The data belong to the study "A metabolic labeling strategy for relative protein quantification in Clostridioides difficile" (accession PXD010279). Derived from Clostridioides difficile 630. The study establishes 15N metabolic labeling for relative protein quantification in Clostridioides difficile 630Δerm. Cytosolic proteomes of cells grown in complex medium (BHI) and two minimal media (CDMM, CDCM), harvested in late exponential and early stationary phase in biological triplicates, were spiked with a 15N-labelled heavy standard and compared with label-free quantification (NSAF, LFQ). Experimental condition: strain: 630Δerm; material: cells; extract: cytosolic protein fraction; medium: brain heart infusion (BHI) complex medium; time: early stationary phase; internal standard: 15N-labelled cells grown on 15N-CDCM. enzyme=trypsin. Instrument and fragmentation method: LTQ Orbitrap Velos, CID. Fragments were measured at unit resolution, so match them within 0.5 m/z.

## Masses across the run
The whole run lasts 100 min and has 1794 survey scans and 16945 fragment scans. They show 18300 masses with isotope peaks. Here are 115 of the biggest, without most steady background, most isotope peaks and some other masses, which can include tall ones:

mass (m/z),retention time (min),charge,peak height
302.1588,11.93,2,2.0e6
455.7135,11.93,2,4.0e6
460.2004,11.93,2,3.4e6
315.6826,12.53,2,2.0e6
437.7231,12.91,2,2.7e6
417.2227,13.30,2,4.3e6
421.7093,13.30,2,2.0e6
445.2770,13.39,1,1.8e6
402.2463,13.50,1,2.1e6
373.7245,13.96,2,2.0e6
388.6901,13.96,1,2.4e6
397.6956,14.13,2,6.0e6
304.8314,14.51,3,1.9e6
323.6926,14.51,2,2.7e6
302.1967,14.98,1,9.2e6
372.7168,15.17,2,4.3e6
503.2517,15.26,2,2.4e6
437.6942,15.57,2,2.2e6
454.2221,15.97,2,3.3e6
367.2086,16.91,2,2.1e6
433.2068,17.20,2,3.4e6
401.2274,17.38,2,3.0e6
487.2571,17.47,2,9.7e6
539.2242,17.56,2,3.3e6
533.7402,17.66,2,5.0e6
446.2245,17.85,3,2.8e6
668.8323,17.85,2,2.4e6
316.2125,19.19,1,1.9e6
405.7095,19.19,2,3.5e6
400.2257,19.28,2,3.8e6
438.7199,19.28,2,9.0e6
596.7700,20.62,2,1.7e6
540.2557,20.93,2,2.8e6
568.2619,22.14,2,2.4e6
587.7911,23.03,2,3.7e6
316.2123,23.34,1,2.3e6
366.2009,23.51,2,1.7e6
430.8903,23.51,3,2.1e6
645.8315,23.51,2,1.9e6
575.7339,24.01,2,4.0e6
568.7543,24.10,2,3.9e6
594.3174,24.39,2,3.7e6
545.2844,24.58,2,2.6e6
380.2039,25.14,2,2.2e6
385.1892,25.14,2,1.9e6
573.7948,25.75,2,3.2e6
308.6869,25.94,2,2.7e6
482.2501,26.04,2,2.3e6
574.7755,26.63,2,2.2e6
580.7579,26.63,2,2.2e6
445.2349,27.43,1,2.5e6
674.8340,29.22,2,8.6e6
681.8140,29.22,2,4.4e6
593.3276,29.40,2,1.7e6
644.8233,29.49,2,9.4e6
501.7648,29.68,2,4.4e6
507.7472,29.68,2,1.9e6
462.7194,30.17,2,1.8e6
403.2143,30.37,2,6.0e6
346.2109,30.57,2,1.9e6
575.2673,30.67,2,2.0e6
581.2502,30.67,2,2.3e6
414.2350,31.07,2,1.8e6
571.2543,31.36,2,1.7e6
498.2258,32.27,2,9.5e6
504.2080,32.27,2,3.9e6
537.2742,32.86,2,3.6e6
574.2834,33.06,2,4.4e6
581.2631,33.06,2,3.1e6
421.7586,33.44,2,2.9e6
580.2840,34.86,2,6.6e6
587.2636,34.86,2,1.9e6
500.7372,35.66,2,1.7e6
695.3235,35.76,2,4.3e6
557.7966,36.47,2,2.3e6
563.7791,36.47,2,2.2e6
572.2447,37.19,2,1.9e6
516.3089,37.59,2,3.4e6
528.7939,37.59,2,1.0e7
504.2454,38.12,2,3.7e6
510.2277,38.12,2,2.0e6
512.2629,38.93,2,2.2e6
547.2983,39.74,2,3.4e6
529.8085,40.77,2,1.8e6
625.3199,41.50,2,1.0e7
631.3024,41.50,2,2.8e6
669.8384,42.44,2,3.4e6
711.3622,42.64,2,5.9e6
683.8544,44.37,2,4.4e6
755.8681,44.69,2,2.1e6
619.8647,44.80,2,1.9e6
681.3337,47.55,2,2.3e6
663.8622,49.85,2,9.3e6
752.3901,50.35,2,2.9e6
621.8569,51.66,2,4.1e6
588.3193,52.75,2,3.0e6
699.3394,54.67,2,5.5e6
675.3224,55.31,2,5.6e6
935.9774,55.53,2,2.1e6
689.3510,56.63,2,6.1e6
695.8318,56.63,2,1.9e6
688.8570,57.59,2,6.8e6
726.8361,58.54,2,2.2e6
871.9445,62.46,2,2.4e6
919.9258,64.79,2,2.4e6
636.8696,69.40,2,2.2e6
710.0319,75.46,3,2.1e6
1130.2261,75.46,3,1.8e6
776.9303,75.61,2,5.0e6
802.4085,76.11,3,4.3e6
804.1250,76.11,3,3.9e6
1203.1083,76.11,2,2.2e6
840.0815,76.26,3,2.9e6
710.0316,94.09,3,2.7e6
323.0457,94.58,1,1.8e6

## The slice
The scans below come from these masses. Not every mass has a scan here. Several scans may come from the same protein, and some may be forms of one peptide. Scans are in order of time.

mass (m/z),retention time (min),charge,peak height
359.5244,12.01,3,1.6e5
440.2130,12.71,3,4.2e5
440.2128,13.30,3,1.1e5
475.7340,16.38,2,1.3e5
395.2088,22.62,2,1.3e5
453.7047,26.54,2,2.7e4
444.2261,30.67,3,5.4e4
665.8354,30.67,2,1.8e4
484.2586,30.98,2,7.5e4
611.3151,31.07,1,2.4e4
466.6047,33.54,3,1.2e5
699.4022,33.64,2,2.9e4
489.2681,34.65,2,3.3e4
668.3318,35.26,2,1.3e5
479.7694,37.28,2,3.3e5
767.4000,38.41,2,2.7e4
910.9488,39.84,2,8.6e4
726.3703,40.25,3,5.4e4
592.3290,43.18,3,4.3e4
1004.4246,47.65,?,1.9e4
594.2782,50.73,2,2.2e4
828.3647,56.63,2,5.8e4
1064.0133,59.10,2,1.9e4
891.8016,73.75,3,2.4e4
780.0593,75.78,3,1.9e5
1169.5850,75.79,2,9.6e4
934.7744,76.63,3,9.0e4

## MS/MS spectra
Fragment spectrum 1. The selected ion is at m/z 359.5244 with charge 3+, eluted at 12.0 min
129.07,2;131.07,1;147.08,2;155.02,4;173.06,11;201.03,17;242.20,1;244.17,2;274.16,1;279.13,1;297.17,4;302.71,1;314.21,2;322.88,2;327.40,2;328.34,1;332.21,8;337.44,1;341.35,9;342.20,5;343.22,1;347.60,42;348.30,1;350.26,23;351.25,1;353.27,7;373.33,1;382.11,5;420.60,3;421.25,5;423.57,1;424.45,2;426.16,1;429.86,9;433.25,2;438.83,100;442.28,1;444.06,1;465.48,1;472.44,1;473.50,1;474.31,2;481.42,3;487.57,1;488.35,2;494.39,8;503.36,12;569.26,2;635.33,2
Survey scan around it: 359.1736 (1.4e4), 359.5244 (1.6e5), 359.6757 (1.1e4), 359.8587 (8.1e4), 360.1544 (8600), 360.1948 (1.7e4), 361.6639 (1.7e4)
Identified fragments:
| m/z | ion |
|---|---|
| 332.21 | y3 +GQK |
| 382.11 | y7(2+) |
| 438.83 | y8(2+) +L |
| 503.36 | y9(2+) +E |
| 201.03 | b2 +AE |
| 322.88 | b6(2+) |
| 429.86 | y8-H2O(2+) |
| 494.39 | y9-H2O(2+) |
| 173.06 | a2 |
Best candidate: AELKDSTGQK
Confidence: 99%

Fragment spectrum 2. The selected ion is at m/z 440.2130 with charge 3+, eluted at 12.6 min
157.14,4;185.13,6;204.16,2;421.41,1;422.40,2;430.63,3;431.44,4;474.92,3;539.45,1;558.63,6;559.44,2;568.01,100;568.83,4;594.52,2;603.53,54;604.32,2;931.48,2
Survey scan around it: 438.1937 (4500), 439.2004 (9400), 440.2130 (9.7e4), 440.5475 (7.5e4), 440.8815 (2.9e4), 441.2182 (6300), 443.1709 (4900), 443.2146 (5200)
Identified fragments:
| m/z | ion |
|---|---|
| 204.16 | y2 +GK |
| 474.92 | y8(2+) |
| 568.01 | y10(2+) +GE |
| 603.53 | y11(2+) +A |
| 185.13 | b2 +IA |
| 157.14 | a2 |
Best candidate: IAGENREETN[Deamidated]GK
Confidence: 75%
Could also be: IAGEN[Deamidated]REETNGK 10%
These differ only in where the modification sits.

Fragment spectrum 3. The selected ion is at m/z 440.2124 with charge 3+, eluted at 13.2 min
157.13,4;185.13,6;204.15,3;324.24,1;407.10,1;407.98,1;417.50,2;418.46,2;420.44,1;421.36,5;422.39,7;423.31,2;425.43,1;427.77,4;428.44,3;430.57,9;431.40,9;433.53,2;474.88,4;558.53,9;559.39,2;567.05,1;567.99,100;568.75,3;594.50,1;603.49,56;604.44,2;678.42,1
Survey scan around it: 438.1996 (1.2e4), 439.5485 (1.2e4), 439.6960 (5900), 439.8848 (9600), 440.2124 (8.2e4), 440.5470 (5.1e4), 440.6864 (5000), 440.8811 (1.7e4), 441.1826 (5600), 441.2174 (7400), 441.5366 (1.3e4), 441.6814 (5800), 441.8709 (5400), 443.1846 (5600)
Identified fragments:
| m/z | ion |
|---|---|
| 204.15 | y2 +GK |
| 474.88 | y8(2+) |
| 567.99 | y10(2+) +GE |
| 603.49 | y11(2+) +A |
| 185.13 | b2 +IA |
| 558.53 | b10(2+) |
| 157.13 | a2 |
Best candidate: IAGENREETN[Deamidated]GK
Confidence: 95%

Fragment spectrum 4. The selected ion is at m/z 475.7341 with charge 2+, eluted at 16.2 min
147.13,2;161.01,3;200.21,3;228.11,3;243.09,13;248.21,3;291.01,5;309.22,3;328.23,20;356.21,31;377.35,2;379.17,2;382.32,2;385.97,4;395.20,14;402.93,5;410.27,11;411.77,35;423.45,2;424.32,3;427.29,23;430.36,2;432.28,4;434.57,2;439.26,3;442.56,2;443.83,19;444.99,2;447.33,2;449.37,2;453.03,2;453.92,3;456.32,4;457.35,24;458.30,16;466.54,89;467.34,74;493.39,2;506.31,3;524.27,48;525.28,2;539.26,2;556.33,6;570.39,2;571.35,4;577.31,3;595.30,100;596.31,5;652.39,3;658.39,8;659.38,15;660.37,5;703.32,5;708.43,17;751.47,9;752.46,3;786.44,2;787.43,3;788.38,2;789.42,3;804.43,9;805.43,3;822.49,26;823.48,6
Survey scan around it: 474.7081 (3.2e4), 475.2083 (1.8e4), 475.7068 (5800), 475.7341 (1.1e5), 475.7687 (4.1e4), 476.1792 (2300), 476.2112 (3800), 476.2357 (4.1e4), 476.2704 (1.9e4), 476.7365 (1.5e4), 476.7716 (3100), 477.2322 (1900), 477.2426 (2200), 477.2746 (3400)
Identified fragments:
| m/z | ion |
|---|---|
| 147.13 | y1 +K |
| 248.21 | y2 +T |
| 395.20 | y3 +M[Oxidation] |
| 524.27 | y4 +E |
| 595.30 | y5 +A |
| 708.43 | y6 +L |
| 822.49 | y7 +N |
| 411.77 | y7(2+) |
| 243.09 | b3 +GAN |
| 356.21 | b4 +L |
| 427.29 | b5 +A |
| 556.33 | b6 +E |
| 703.32 | b7 +M[Oxidation] |
| 804.43 | b8 +T |
| 506.31 | y4-H2O |
| 577.31 | y5-H2O |
| 410.27 | b5-NH3 |
| 539.26 | b6-NH3 |
| 786.44 | b8-H2O |
| 787.43 | b8-NH3 |
| 328.23 | a4 |
| 466.54 | prec-H2O(2+) |
| 525.28 | y4 M+1 |
| 596.31 | y5 M+1 |
| 823.48 | y7 M+1 |
Best candidate: GANLAEM[Oxidation]TK
Confidence: 99%

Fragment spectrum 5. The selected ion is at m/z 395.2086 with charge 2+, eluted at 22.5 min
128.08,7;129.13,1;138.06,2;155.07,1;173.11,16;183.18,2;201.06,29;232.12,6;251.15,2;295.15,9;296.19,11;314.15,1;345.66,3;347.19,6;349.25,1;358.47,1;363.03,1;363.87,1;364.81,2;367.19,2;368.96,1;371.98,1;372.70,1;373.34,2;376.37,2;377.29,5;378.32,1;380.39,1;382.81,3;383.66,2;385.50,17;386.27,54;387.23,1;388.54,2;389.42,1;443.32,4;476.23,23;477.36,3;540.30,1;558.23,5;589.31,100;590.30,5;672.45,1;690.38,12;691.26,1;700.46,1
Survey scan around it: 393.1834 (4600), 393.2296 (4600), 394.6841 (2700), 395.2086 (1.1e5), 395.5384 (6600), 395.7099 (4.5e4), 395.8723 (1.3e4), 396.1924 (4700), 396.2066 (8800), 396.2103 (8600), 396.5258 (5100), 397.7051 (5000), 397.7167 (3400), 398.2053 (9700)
Identified fragments:
| m/z | ion |
|---|---|
| 232.12 | y2 +GR |
| 347.19 | y3 +D |
| 476.23 | y4 +E |
| 589.31 | y5 +L |
| 295.15 | y5(2+) |
| 690.38 | y6 +T |
| 345.66 | y6(2+) |
| 201.06 | b2 +VT |
| 443.32 | b4 +LE |
| 558.23 | b5 +D |
| 296.19 | b3-H2O |
| 173.11 | a2 |
| 386.27 | prec-H2O(2+) |
| 477.36 | y4 M+1 |
| 590.30 | y5 M+1 |
| 691.26 | y6 M+1 |
Best candidate: VTLEDGR
Confidence: 98%

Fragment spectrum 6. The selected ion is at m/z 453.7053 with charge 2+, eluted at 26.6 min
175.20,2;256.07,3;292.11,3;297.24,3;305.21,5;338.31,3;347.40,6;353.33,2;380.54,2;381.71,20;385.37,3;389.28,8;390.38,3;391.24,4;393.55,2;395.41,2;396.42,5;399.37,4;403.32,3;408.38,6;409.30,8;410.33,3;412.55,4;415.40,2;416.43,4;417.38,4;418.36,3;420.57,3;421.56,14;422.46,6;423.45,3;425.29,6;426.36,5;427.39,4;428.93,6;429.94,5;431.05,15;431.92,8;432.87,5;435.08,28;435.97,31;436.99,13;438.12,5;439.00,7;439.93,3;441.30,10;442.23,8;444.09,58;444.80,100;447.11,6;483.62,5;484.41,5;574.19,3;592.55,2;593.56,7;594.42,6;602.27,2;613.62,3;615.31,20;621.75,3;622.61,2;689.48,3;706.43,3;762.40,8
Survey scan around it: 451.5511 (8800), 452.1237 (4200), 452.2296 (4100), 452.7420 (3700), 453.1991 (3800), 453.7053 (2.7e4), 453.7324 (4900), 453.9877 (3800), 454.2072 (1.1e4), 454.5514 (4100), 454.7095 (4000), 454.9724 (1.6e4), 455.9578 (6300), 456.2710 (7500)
Identified fragments:
| m/z | ion |
|---|---|
| 305.21 | y3 +SAK |
| 615.31 | y5 +YF |
| 762.40 | y6 +M[Oxidation] |
| 381.71 | y6(2+) |
| 292.11 | b3 +GSM[Oxidation] |
| 602.27 | b5 +YF |
| 435.08 | y4-NH3 |
| 444.80 | prec-H2O(2+) |
Best candidate: GSM[Oxidation]YFSAK
Confidence: 95%

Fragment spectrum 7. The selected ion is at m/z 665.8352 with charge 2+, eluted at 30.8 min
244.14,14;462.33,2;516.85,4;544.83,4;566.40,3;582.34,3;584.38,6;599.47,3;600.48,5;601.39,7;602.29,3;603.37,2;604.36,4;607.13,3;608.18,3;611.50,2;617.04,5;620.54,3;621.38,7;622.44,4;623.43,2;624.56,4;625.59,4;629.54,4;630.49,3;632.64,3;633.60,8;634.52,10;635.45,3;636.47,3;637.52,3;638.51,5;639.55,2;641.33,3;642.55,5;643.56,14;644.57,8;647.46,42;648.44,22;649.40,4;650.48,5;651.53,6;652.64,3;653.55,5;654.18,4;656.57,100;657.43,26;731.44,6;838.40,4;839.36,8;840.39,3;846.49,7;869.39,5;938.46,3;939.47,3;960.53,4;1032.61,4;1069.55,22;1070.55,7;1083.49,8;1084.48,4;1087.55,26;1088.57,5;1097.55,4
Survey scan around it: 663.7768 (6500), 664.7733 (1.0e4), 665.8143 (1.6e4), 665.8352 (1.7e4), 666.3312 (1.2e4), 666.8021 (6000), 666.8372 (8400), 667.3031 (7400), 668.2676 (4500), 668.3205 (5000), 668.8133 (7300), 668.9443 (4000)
Identified fragments:
| m/z | ion |
|---|---|
| 244.14 | y2 +PK |
| 584.38 | y5 +PQD |
| 731.44 | y6 +F |
| 846.49 | y7 +D |
| 960.53 | y8 +N |
| 601.39 | y10(2+) +IK |
| 600.48 | b5 |
| 1087.55 | b9 |
| 566.40 | y5-H2O |
| 582.34 | b5-H2O |
| 1069.55 | b9-H2O |
| 656.57 | prec-H2O(2+) |
Best candidate: EIKNDFPQDPK
Confidence: 99%

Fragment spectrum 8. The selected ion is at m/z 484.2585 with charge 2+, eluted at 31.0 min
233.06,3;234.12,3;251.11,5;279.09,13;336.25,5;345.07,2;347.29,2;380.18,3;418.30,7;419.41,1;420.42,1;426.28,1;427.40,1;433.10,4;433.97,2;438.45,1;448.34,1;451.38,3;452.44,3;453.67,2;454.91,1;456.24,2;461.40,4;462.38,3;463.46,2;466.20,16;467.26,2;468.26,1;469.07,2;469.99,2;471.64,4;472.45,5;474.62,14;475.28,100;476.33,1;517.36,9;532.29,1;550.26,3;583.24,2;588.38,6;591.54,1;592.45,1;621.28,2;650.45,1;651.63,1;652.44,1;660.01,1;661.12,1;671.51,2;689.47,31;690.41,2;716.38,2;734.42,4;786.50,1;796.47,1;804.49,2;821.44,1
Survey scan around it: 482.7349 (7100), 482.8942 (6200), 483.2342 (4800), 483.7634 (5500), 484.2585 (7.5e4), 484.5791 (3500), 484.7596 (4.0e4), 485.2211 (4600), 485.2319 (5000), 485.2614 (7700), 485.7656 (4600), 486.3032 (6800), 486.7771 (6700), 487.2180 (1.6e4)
Identified fragments:
| m/z | ion |
|---|---|
| 418.30 | y4 |
| 517.36 | y5 +V |
| 588.38 | y6 +A |
| 689.47 | y7 +T |
| 804.49 | y8 +D |
| 279.09 | b2 +YD |
| 380.18 | b3 +T |
| 550.26 | b5 +AV |
| 734.42 | b7 +AI |
| 671.51 | y7-H2O |
| 433.10 | b4-H2O |
| 251.11 | a2 |
| 475.28 | prec-H2O(2+) |
| 419.41 | y4 M+1 |
| 433.97 | b4-H2O M+1 |
| 690.41 | y7 M+1 |
Best candidate: YDTAVAISK
Confidence: 99%

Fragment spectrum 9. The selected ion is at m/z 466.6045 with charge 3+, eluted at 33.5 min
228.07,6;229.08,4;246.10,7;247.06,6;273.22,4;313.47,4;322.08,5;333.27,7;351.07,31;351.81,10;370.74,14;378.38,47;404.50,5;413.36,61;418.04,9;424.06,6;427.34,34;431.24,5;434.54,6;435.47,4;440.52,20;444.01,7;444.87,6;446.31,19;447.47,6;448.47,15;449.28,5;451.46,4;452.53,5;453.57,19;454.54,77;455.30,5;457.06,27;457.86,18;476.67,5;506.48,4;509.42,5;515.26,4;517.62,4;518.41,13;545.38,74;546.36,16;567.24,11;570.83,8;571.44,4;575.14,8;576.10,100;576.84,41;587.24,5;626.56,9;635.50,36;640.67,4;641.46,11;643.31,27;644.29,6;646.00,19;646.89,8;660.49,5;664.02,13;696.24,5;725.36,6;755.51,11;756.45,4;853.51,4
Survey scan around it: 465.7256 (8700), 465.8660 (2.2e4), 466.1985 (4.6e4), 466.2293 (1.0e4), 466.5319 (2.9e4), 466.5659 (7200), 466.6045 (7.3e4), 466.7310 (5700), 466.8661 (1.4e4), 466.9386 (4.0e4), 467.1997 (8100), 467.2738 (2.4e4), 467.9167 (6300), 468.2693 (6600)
Identified fragments:
| m/z | ion |
|---|---|
| 333.27 | y3 +VSK |
| 446.31 | y4 +L |
| 545.38 | y5 +V |
| 755.51 | y7 +PI |
| 378.38 | y7(2+) |
| 506.48 | y9(2+) +KQ |
| 570.83 | y10(2+) +E |
| 635.50 | y11(2+) +E |
| 664.02 | y12(2+) +G |
| 515.26 | b5 |
| 643.31 | b6 +Q |
| 370.74 | b7(2+) +P |
| 853.51 | b8 +I |
| 427.34 | b8(2+) |
| 641.46 | y6-NH3 |
| 626.56 | b12(2+) or y11-H2O(2+) |
| 447.47 | y4 M+1 |
| 546.36 | y5 M+1 |
| 644.29 | b6 M+1 |
| 756.45 | y7 M+1 |
Best candidate: AGEEKQPIVLVSK
Confidence: 95%

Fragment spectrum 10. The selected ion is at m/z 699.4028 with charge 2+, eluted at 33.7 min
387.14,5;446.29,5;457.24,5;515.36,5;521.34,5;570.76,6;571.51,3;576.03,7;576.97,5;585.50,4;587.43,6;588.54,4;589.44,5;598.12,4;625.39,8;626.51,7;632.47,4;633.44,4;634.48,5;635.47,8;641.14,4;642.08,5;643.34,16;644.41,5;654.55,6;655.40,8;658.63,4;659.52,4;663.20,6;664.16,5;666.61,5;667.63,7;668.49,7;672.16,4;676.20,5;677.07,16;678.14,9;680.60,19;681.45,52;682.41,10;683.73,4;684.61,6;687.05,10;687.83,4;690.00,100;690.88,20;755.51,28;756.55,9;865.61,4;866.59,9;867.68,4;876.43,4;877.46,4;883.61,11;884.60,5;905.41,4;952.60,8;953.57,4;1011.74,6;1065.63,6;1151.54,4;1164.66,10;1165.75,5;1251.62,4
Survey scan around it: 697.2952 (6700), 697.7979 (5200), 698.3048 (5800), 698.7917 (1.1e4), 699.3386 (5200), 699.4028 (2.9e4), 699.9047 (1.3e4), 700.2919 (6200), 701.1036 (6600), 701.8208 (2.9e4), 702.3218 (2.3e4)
The same neutral mass as scan 9, at another charge and at about the same time. Recurring here: scan 9's b5, b6, y4 and y7.
Identified fragments:
| m/z | ion |
|---|---|
| 446.29 | y4 |
| 755.51 | y7 +PIV |
| 883.61 | y8 +Q |
| 1011.74 | y9 +K |
| 387.14 | b4 |
| 515.36 | b5 +K |
| 643.34 | b6 +Q |
| 952.60 | b9 +PIV |
| 1065.63 | b10 +L |
| 1164.66 | b11 +V |
| 865.61 | y8-H2O |
| 866.59 | y8-NH3 |
| 625.39 | b6-H2O |
| 690.00 | prec-H2O(2+) |
| 644.41 | b6 M+1 |
| 756.55 | y7 M+1 |
| 867.68 | y8-NH3 M+1 |
| 884.60 | y8 M+1 |
| 953.57 | b9 M+1 |
| 1165.75 | b11 M+1 |
Best candidate: AGEEKQPIVLVSK
Confidence: 99%

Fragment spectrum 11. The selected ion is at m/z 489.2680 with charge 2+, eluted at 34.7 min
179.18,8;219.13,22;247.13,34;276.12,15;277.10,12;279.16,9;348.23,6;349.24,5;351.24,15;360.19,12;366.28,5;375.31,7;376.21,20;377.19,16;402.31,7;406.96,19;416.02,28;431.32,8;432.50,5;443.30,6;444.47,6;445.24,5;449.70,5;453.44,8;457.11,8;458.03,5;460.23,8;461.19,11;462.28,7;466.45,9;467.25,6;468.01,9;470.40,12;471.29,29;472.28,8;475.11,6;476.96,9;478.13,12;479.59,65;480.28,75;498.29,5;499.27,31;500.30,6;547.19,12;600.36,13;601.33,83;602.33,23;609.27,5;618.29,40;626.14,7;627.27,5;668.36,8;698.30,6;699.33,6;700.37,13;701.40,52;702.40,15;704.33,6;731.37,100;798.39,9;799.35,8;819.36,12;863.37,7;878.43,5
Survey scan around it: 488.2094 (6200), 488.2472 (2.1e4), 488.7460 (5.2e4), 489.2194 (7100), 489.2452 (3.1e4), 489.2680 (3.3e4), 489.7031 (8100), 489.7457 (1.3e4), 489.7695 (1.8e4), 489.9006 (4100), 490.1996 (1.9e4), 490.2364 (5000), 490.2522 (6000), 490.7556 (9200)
Identified fragments:
| m/z | ion |
|---|---|
| 547.19 | y5 |
| 618.29 | y6 +A |
| 731.37 | y7 +I |
| 366.28 | y7(2+) |
| 878.43 | y8 +F |
| 247.13 | b2 +VF |
| 360.19 | b3 +I |
| 431.32 | b4 +A |
| 219.13 | a2 |
| 480.28 | prec-H2O(2+) |
Best candidate: VFIAEAEAK
Confidence: 90%

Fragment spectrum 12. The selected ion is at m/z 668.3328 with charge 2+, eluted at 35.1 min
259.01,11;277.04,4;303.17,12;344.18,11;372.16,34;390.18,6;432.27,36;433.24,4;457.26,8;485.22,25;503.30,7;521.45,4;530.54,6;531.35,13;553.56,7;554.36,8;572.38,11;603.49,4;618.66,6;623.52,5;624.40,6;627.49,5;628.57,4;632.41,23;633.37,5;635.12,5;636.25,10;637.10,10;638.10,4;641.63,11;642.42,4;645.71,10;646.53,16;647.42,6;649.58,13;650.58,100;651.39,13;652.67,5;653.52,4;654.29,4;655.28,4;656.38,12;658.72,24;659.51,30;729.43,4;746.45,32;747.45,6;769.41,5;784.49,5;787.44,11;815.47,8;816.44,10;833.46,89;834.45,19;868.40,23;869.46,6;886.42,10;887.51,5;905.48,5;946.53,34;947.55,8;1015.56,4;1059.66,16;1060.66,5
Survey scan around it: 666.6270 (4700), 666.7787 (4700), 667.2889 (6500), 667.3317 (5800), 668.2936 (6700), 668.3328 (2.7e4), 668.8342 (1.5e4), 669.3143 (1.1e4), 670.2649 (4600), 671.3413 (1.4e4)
Identified fragments:
| m/z | ion |
|---|---|
| 303.17 | y2 +QR |
| 432.27 | y3 +E |
| 531.35 | y4 +V |
| 632.41 | y5 +T |
| 746.45 | y6 +N |
| 833.46 | y7 +S |
| 946.53 | y8 +L |
| 1059.66 | y9 +I |
| 530.54 | y9(2+) |
| 277.04 | b2 +EM[Oxidation] |
| 390.18 | b3 +I |
| 503.30 | b4 +L |
| 729.43 | y6-NH3 |
| 815.47 | y7-H2O |
| 816.44 | y7-NH3 |
| 372.16 | b3-H2O |
| 485.22 | b4-H2O |
| 572.38 | b5-H2O |
| 787.44 | b7-H2O |
| 886.42 | b8-H2O |
| 1015.56 | b9-H2O |
| 659.51 | prec-H2O(2+) |
| 433.24 | y3 M+1 |
| 633.37 | y5 M+1 |
| 747.45 | y6 M+1 |
| 834.45 | y7 M+1 |
| 947.55 | y8 M+1 |
| 1060.66 | y9 M+1 |
Best candidate: EM[Oxidation]ILSNTVEQR
Confidence: 99%

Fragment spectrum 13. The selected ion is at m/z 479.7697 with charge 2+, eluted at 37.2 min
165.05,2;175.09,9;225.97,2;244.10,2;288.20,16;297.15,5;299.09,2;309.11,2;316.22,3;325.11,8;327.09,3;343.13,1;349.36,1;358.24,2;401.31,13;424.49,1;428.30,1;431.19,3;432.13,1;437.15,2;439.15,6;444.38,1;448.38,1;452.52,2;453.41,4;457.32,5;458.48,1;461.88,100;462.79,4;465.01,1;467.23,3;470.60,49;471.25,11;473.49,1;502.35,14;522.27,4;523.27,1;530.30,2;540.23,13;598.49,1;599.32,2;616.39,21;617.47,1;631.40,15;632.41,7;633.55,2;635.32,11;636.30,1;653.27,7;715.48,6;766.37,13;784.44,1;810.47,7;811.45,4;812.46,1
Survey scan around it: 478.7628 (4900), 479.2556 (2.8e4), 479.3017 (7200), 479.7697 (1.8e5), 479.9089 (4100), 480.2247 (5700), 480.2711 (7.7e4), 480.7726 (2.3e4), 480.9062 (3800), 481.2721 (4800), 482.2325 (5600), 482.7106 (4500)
Identified fragments:
| m/z | ion |
|---|---|
| 175.09 | y1 +R |
| 288.20 | y2 +L |
| 401.31 | y3 +L |
| 502.35 | y4 +T |
| 616.39 | y5 +N |
| 715.48 | y6 +V |
| 358.24 | y6(2+) |
| 244.10 | b2 +EN |
| 457.32 | b4 +VN |
| 325.11 | b3-H2O |
| 439.15 | b4-H2O |
| 540.23 | b5-H2O |
| 653.27 | b6-H2O |
| 766.37 | b7-H2O |
| 470.60 | prec-H2O(2+) |
| 458.48 | b4 M+1 |
| 617.47 | y5 M+1 |
Best candidate: ENVNTLLR
Confidence: 99%

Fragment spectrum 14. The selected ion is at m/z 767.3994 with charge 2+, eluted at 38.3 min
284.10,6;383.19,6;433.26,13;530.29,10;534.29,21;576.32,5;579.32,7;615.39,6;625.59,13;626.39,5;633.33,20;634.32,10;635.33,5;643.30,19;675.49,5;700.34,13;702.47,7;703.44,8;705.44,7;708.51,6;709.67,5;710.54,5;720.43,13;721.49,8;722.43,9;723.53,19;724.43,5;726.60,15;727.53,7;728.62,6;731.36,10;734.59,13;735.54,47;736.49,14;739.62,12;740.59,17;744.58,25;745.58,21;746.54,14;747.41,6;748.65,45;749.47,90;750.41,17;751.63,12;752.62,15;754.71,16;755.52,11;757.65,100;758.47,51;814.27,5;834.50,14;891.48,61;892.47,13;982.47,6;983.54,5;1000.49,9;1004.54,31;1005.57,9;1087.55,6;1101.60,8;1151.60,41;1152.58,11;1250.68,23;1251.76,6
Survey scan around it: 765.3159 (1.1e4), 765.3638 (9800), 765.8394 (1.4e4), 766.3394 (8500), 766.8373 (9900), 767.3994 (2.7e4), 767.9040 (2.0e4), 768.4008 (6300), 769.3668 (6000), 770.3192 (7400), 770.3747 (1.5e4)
Identified fragments:
| m/z | ion |
|---|---|
| 433.26 | y4 |
| 534.29 | y5 +T |
| 633.33 | y6 +V |
| 720.43 | y7 +S |
| 834.50 | y8 +N |
| 891.48 | y9 +G |
| 1004.54 | y10 +L |
| 1151.60 | y11 +M[Oxidation] |
| 576.32 | y11(2+) |
| 1250.68 | y12 +V |
| 675.49 | y13(2+) +V |
| 284.10 | b3 +SPV |
| 383.19 | b4 +V |
| 530.29 | b5 +M[Oxidation] |
| 643.30 | b6 +L |
| 700.34 | b7 +G |
| 814.27 | b8 +N |
| 1000.49 | b10 +SV |
| 1101.60 | b11 +T |
| 702.47 | y7-H2O |
| 703.44 | y7-NH3 |
| 982.47 | b10-H2O |
| 634.32 | y6 M+1 |
| 892.47 | y9 M+1 |
| 1005.57 | y10 M+1 |
| 1152.58 | y11 M+1 |
| 1251.76 | y12 M+1 |
Best candidate: SPVVM[Oxidation]LGNSVTSAQK
Confidence: 99%

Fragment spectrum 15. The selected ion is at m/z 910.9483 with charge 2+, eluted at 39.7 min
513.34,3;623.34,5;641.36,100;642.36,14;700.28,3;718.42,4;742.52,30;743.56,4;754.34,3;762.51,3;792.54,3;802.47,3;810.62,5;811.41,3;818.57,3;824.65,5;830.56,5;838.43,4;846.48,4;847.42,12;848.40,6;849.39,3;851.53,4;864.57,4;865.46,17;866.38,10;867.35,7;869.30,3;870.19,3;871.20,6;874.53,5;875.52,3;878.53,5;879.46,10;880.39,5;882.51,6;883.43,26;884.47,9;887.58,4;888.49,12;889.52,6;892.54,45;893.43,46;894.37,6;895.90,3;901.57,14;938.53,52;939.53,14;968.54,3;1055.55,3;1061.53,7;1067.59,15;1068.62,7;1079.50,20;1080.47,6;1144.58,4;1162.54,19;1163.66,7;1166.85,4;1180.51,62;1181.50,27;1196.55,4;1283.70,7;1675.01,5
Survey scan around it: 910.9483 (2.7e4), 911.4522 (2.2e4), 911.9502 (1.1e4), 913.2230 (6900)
Identified fragments:
| m/z | ion |
|---|---|
| 641.36 | y6 |
| 742.52 | y7 +T |
| 938.53 | y9 +PV |
| 1067.59 | y10 +E |
| 1196.55 | y11 +E |
| 1283.70 | y12 +S |
| 754.34 | b7 |
| 883.43 | b8 +E |
| 1079.50 | b10 +PV |
| 1180.51 | b11 +T |
| 623.34 | y6-H2O |
| 865.46 | b8-H2O |
| 1061.53 | b10-H2O |
| 1162.54 | b11-H2O |
| 743.56 | y7 M+1 |
| 866.38 | b8-H2O M+1 |
| 884.47 | b8 M+1 |
| 939.53 | y9 M+1 |
| 1068.62 | y10 M+1 |
| 1080.47 | b10 M+1 |
| 1163.66 | b11-H2O M+1 |
| 1181.50 | b11 M+1 |
Best candidate: SLYSSSEEPVTPPSNVK
Confidence: 99%

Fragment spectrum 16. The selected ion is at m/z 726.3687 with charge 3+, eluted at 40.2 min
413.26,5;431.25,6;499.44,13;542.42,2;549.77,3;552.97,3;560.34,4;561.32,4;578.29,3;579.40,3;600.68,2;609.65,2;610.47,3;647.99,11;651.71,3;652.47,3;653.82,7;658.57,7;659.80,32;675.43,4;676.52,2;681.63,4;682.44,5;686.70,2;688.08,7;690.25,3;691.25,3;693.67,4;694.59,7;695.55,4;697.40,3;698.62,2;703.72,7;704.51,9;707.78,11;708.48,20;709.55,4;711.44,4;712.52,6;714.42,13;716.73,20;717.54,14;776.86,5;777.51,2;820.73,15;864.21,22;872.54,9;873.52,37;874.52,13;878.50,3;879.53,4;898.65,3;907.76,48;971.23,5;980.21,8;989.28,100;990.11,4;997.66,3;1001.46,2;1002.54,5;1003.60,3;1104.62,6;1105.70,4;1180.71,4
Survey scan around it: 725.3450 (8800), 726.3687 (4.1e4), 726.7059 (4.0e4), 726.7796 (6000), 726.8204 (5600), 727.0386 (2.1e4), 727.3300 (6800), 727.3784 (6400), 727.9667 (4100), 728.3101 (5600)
Identified fragments:
| m/z | ion |
|---|---|
| 716.73 | y6 |
| 997.66 | y9 +PPS |
| 499.44 | y9(2+) |
| 549.77 | y10(2+) +T |
| 647.99 | y12(2+) +PV |
| 712.52 | y13(2+) +E |
| 820.73 | y15(2+) +SE |
| 864.21 | y16(2+) +S |
| 907.76 | y17(2+) +S |
| 989.28 | y18(2+) +Y |
| 659.80 | y18(3+) |
| 980.21 | y18-H2O(2+) or b9 |
Best candidate: SLYSSSEEPVTPPSNVKVEK
Confidence: 99%

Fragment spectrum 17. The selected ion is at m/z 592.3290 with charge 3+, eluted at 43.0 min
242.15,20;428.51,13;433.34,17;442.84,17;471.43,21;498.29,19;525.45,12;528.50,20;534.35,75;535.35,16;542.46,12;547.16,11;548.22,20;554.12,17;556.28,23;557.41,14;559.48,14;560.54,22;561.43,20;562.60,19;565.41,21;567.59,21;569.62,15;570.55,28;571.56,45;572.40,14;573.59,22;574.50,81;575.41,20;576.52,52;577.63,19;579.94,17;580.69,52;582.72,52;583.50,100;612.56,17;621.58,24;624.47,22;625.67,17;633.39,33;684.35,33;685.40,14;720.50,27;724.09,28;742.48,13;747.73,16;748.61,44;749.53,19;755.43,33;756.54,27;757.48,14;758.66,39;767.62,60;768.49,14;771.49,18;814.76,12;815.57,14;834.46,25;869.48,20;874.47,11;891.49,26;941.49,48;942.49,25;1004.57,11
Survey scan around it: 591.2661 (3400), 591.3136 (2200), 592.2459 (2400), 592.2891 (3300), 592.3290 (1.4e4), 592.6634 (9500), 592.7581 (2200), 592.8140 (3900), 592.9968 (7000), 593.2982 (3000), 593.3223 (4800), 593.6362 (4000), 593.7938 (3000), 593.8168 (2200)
Against scan 14, the neutral mass is about 241.18 Da heavier. Shared peaks include scan 14's y4, y5, y6, y7, y8, y9, y10 and y11(2+). Shifted by that mass: that scan's b3 to 525.45 (b5 here), b4 to 624.47 (b6 here), b5 to 771.49 (b7 here), b7 to 941.49 (b9 here).
Identified fragments:
| m/z | ion |
|---|---|
| 433.34 | y4 |
| 534.35 | y5 +T |
| 633.39 | y6 +V |
| 720.50 | y7 +S |
| 834.46 | y8 +N |
| 891.49 | y9 +G |
| 1004.57 | y10 +L |
| 576.52 | y11(2+) +M[Oxidation] |
| 724.09 | y14(2+) +PVV |
| 767.62 | y15(2+) +S |
| 242.15 | b2 +LK |
| 525.45 | b5 +SPV |
| 624.47 | b6 +V |
| 771.49 | b7 +M[Oxidation] |
| 442.84 | b8(2+) +L |
| 941.49 | b9 +G |
| 471.43 | b9(2+) |
| 528.50 | b10(2+) +N |
| 621.58 | b12(2+) +SV |
| 874.47 | y9-NH3 |
| 612.56 | b12-H2O(2+) |
| 535.35 | y5 M+1 |
| 942.49 | b9 M+1 |
Best candidate: LKSPVVM[Oxidation]LGNSVTSAQK
Confidence: 99%

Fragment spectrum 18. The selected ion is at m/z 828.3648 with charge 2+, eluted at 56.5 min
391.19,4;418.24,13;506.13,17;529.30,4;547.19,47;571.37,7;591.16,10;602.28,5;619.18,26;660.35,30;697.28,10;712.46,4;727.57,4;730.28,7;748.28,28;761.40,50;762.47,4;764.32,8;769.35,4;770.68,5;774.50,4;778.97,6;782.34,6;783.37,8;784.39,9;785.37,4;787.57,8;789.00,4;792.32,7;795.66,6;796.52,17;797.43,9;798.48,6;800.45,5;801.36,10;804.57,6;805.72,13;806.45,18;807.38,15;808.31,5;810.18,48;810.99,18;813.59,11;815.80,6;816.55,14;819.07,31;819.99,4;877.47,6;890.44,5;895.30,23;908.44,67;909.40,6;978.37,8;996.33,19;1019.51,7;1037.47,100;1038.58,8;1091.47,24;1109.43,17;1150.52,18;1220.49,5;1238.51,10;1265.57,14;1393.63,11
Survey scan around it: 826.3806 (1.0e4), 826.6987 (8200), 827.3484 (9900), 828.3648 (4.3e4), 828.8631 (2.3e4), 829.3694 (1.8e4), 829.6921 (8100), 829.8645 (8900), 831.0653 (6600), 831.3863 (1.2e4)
Identified fragments:
| m/z | ion |
|---|---|
| 418.24 | y3 +NER |
| 547.19 | y4 +E |
| 660.35 | y5 +I |
| 761.40 | y6 +T |
| 908.44 | y7 +F |
| 1037.47 | y8 +E |
| 1150.52 | y9 +I |
| 1265.57 | y10 +D |
| 1393.63 | y11 +Q |
| 697.28 | y11(2+) |
| 391.19 | b3 +DM[Oxidation]Q |
| 506.13 | b4 +D |
| 619.18 | b5 +I |
| 748.28 | b6 +E |
| 895.30 | b7 +F |
| 996.33 | b8 +T |
| 1109.43 | b9 +I |
| 1238.51 | b10 +E |
| 529.30 | y4-H2O |
| 890.44 | y7-H2O |
| 1019.51 | y8-H2O |
| 602.28 | b5-NH3 |
| 730.28 | b6-H2O |
| 978.37 | b8-H2O |
| 1091.47 | b9-H2O |
| 1220.49 | b10-H2O |
| 591.16 | a5 |
| 819.07 | prec-H2O(2+) |
| 762.47 | y6 M+1 |
| 909.40 | y7 M+1 |
| 1038.58 | y8 M+1 |
Best candidate: DM[Oxidation]QDIEFTIENER
Confidence: 99%

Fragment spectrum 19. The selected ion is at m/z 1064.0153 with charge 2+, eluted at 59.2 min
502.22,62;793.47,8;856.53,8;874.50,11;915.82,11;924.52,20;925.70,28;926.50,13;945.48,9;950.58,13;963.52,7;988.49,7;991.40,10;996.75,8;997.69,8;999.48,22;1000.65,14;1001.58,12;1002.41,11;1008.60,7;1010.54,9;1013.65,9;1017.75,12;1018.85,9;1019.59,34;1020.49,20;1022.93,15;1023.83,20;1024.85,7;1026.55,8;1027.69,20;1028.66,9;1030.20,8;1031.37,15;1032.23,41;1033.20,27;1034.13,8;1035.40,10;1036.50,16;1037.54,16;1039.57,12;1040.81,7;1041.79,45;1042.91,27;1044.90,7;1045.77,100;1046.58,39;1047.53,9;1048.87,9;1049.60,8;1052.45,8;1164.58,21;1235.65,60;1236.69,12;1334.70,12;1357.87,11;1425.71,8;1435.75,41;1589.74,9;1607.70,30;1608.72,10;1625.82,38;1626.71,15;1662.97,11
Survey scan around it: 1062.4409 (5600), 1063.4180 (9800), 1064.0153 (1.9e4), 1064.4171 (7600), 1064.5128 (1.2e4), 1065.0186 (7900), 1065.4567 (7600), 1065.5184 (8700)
Identified fragments:
| m/z | ion |
|---|---|
| 502.22 | y4 |
| 950.58 | y8 |
| 1164.58 | y10 +VD |
| 1235.65 | y11 +A |
| 1334.70 | y12 +V |
| 1435.75 | y13 +T |
| 1662.97 | y16 +GGI |
| 793.47 | b8 |
| 963.52 | b10 +VA |
| 1625.82 | b16 |
| 874.50 | b9-H2O |
| 945.48 | b10-H2O |
| 1236.69 | y11 M+1 |
| 1626.71 | b16 M+1 |
Best candidate: YSTLGGITVAVDDM[Oxidation]SVPEEK
Confidence: 90%

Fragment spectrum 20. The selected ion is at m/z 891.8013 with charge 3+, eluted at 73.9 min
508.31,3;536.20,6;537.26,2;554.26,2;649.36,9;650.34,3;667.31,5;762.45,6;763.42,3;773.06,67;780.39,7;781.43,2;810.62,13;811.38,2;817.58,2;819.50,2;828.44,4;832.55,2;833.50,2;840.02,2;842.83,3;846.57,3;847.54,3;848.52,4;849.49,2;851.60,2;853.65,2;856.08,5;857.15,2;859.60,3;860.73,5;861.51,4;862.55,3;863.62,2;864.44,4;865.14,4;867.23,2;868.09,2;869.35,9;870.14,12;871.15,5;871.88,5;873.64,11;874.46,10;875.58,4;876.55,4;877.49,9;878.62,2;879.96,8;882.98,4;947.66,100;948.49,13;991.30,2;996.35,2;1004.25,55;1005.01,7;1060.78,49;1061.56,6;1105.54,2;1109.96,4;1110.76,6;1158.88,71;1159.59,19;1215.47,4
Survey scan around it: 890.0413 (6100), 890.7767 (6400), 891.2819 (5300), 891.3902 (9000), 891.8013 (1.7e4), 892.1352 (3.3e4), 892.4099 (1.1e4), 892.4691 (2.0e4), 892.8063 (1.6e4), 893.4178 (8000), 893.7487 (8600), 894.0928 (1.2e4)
Identified fragments:
| m/z | ion |
|---|---|
| 848.52 | y16(2+) |
| 947.66 | y18(2+) +PT |
| 1004.25 | y19(2+) +L |
| 1060.78 | y20(2+) +L |
| 1158.88 | y22(2+) +PV |
| 773.06 | y22(3+) |
| 810.62 | y23(3+) +L |
| 554.26 | b5 |
| 667.31 | b6 +L |
| 780.39 | b7 +L |
| 877.49 | b8 +P |
| 649.36 | b6-H2O |
| 762.45 | b7-H2O |
| 869.35 | b16-H2O(2+) or b16-NH3(2+) |
| 650.34 | b6-H2O M+1 |
| 763.42 | b7-H2O M+1 |
| 781.43 | b7 M+1 |
| 878.62 | b8 M+1 |
Best candidate: EDLPVLLPTDVEFTGKGESPLTTSK
Confidence: 90%

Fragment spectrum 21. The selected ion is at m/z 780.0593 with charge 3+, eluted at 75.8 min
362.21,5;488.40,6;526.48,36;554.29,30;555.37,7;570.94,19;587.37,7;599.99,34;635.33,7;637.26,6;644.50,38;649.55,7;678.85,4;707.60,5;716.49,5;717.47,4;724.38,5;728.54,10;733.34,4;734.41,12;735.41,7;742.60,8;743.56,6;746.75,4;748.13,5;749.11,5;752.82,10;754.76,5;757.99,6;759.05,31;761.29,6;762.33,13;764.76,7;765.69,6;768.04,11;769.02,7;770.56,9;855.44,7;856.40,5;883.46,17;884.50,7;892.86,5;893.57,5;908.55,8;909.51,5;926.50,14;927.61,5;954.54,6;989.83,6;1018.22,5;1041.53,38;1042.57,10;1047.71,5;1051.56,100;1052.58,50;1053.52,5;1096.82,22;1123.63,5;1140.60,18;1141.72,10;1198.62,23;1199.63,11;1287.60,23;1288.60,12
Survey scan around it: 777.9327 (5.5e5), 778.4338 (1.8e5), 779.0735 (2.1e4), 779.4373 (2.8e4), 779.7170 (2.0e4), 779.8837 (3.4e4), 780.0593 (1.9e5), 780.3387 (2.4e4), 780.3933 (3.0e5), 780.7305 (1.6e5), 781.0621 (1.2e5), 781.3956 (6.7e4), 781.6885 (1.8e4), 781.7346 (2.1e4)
Identified fragments:
| m/z | ion |
|---|---|
| 637.26 | y5 |
| 883.46 | y7 +VF |
| 954.54 | y8 +A |
| 1051.56 | y9 +P |
| 526.48 | y9(2+) |
| 1198.62 | y10 +M[Oxidation] |
| 599.99 | y10(2+) |
| 649.55 | y11(2+) +V |
| 892.86 | y16(2+) |
| 554.29 | b5 |
| 855.44 | b8 +STL |
| 926.50 | b9 +A |
| 1041.53 | b10 +D |
| 1140.60 | b11 +V |
| 570.94 | b11(2+) |
| 1287.60 | b12 +M[Oxidation] |
| 644.50 | b12(2+) |
| 728.54 | b14(2+) +PA |
| 1096.82 | b20(2+) |
| 724.38 | b7-H2O |
| 908.55 | b9-H2O |
| 635.33 | b12-H2O(2+) |
| 555.37 | b5 M+1 |
| 884.50 | y7 M+1 |
| 927.61 | b9 M+1 |
| 1042.57 | b10 M+1 |
| 1052.58 | y9 M+1 |
| 1141.72 | b11 M+1 |
| 1199.63 | y10 M+1 |
| 1288.60 | b12 M+1 |
Best candidate: TPQNISTLADVM[Oxidation]PAVFDEFVK
Confidence: 99%

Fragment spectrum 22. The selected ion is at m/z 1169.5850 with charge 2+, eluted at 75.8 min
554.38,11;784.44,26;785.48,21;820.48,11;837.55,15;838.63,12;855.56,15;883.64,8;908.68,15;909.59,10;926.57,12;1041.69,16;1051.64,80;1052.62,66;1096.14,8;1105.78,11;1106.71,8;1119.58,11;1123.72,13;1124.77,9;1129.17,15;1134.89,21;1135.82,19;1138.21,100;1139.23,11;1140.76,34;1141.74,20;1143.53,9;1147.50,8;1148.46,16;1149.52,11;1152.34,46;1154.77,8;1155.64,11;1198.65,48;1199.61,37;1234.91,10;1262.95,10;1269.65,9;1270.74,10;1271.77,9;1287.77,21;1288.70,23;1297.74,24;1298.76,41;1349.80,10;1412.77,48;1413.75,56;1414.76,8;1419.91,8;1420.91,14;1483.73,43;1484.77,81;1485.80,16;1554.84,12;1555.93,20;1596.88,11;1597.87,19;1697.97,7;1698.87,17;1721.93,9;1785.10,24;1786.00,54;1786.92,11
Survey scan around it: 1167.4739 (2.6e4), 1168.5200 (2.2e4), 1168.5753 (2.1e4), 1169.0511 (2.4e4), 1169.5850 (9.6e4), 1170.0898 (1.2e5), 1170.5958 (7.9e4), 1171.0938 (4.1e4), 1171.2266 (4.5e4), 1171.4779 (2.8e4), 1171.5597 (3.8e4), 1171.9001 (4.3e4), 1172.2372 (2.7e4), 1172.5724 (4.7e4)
The same neutral mass as scan 21, in a different charge state and at about the same time. Shared peaks include scan 21's b8, b9, b10, b11, b12, y7, y9 and y10.
Identified fragments:
| m/z | ion |
|---|---|
| 784.44 | y6 |
| 883.64 | y7 +V |
| 1051.64 | y9 +PA |
| 1198.65 | y10 +M[Oxidation] |
| 1297.74 | y11 +V |
| 1412.77 | y12 +D |
| 1483.73 | y13 +A |
| 1596.88 | y14 +L |
| 1697.97 | y15 +T |
| 1785.10 | y16 +S |
| 554.38 | b5 |
| 855.56 | b8 +STL |
| 926.57 | b9 +A |
| 1041.69 | b10 +D |
| 1140.76 | b11 +V |
| 1287.77 | b12 +M[Oxidation] |
| 1554.84 | b15 +PAV |
| 837.55 | b8-H2O |
| 1123.72 | b11-NH3 |
| 1269.65 | b12-H2O |
| 1270.74 | b12-NH3 |
| 1052.62 | y9 M+1 |
| 1124.77 | b11-NH3 M+1 |
| 1141.74 | b11 M+1 |
| 1199.61 | y10 M+1 |
| 1271.77 | b12-NH3 M+1 |
Best candidate: TPQNISTLADVM[Oxidation]PAVFDEFVK
Confidence: 99%

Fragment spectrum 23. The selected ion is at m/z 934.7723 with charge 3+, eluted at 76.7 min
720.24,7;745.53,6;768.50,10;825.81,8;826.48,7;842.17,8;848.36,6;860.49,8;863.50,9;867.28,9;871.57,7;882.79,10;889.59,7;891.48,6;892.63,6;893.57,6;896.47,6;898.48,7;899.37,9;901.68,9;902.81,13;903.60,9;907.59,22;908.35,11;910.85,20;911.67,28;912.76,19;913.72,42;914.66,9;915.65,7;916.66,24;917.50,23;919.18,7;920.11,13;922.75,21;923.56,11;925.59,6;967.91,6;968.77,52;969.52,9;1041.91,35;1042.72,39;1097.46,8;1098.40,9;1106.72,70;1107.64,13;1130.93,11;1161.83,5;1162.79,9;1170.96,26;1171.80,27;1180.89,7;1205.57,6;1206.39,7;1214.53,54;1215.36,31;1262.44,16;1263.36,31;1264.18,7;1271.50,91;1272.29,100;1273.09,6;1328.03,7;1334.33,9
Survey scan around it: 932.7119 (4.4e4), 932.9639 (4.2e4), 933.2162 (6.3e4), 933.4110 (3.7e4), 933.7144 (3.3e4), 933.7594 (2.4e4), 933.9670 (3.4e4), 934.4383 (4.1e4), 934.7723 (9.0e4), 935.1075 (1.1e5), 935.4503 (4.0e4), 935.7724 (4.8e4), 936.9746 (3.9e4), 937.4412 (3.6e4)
Identified fragments:
| m/z | ion |
|---|---|
| 745.53 | y6 |
| 768.50 | y14(2+) |
| 825.81 | y15(2+) +D |
| 882.79 | y16(2+) +L |
| 910.85 | y17(2+) +G |
| 967.91 | y18(2+) +N |
| 1041.91 | y19(2+) +F |
| 1170.96 | y21(2+) +EE |
| 1214.53 | y22(2+) +S |
| 1271.50 | y23(2+) +D |
| 898.48 | y8-NH3 |
Best candidate: M[Oxidation]IDSEEFNGLDASEGFEGIIDKLEK
Confidence: 99%

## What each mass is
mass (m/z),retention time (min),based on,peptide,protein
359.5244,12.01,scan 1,AELKDSTGQK,rpoC
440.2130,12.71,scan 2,IAGENREETN[Deamidated]GK (site uncertain),cwp19
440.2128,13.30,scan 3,IAGENREETN[Deamidated]GK,cwp19
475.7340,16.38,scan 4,GANLAEM[Oxidation]TK,ppdK
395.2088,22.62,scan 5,VTLEDGR,rpoC
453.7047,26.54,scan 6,GSM[Oxidation]YFSAK,cwp19
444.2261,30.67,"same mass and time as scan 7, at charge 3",EIKNDFPQDPK,ppdK
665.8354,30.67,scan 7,EIKNDFPQDPK,ppdK
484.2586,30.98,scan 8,YDTAVAISK,cwp19
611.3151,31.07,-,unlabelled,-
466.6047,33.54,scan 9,AGEEKQPIVLVSK,cwp19
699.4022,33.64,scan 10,AGEEKQPIVLVSK,cwp19
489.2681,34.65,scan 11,VFIAEAEAK,rpoC
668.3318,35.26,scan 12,EM[Oxidation]ILSNTVEQR,ppdK
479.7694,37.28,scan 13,ENVNTLLR,cwp19
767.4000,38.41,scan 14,SPVVM[Oxidation]LGNSVTSAQK,cwp19
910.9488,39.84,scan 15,SLYSSSEEPVTPPSNVK,cwp19
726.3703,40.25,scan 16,SLYSSSEEPVTPPSNVKVEK,cwp19
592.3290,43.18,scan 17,LKSPVVM[Oxidation]LGNSVTSAQK,cwp19
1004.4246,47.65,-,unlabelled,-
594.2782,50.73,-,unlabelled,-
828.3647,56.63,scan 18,DM[Oxidation]QDIEFTIENER,ppdK
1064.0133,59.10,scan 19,YSTLGGITVAVDDM[Oxidation]SVPEEK,rpoC
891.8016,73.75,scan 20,EDLPVLLPTDVEFTGKGESPLTTSK,leuS
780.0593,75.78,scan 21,TPQNISTLADVM[Oxidation]PAVFDEFVK,ppdK
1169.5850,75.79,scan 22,TPQNISTLADVM[Oxidation]PAVFDEFVK,ppdK
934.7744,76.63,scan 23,M[Oxidation]IDSEEFNGLDASEGFEGIIDKLEK,leuS (or a close relative)

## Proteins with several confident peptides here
- Scans 1, 5, 11 and 19: 4 peptides of DNA-directed RNA polymerase subunit beta' (rpoC, Q18CF3). These scans cover residues 193-202, 542-548, 622-641 and 643-651 of its 1161 residues.
- Scans 2, 3, 6, 8, 9, 10, 13, 14, 15, 16 and 17: 9 peptides of Cell surface protein cwp19 (cwp19, Q183K2). These scans cover residues 225-232, 363-370, 384-403, 410-418, 549-561, 610-621 and 656-672 of its 703 residues.
- Scans 4, 7, 12, 18, 21 and 22: 5 peptides of Pyruvate, phosphate dikinase (ppdK, Q181Z4). These scans cover residues 24-32, 191-201, 287-307, 318-330 and 578-588 of its 875 residues.
- Scans 20 and 23: 2 peptides of Leucine--tRNA ligase (leuS, Q182K8). These scans cover residues 369-393 and 436-460 of its 806 residues. 1 of the peptides could also come from a close relative.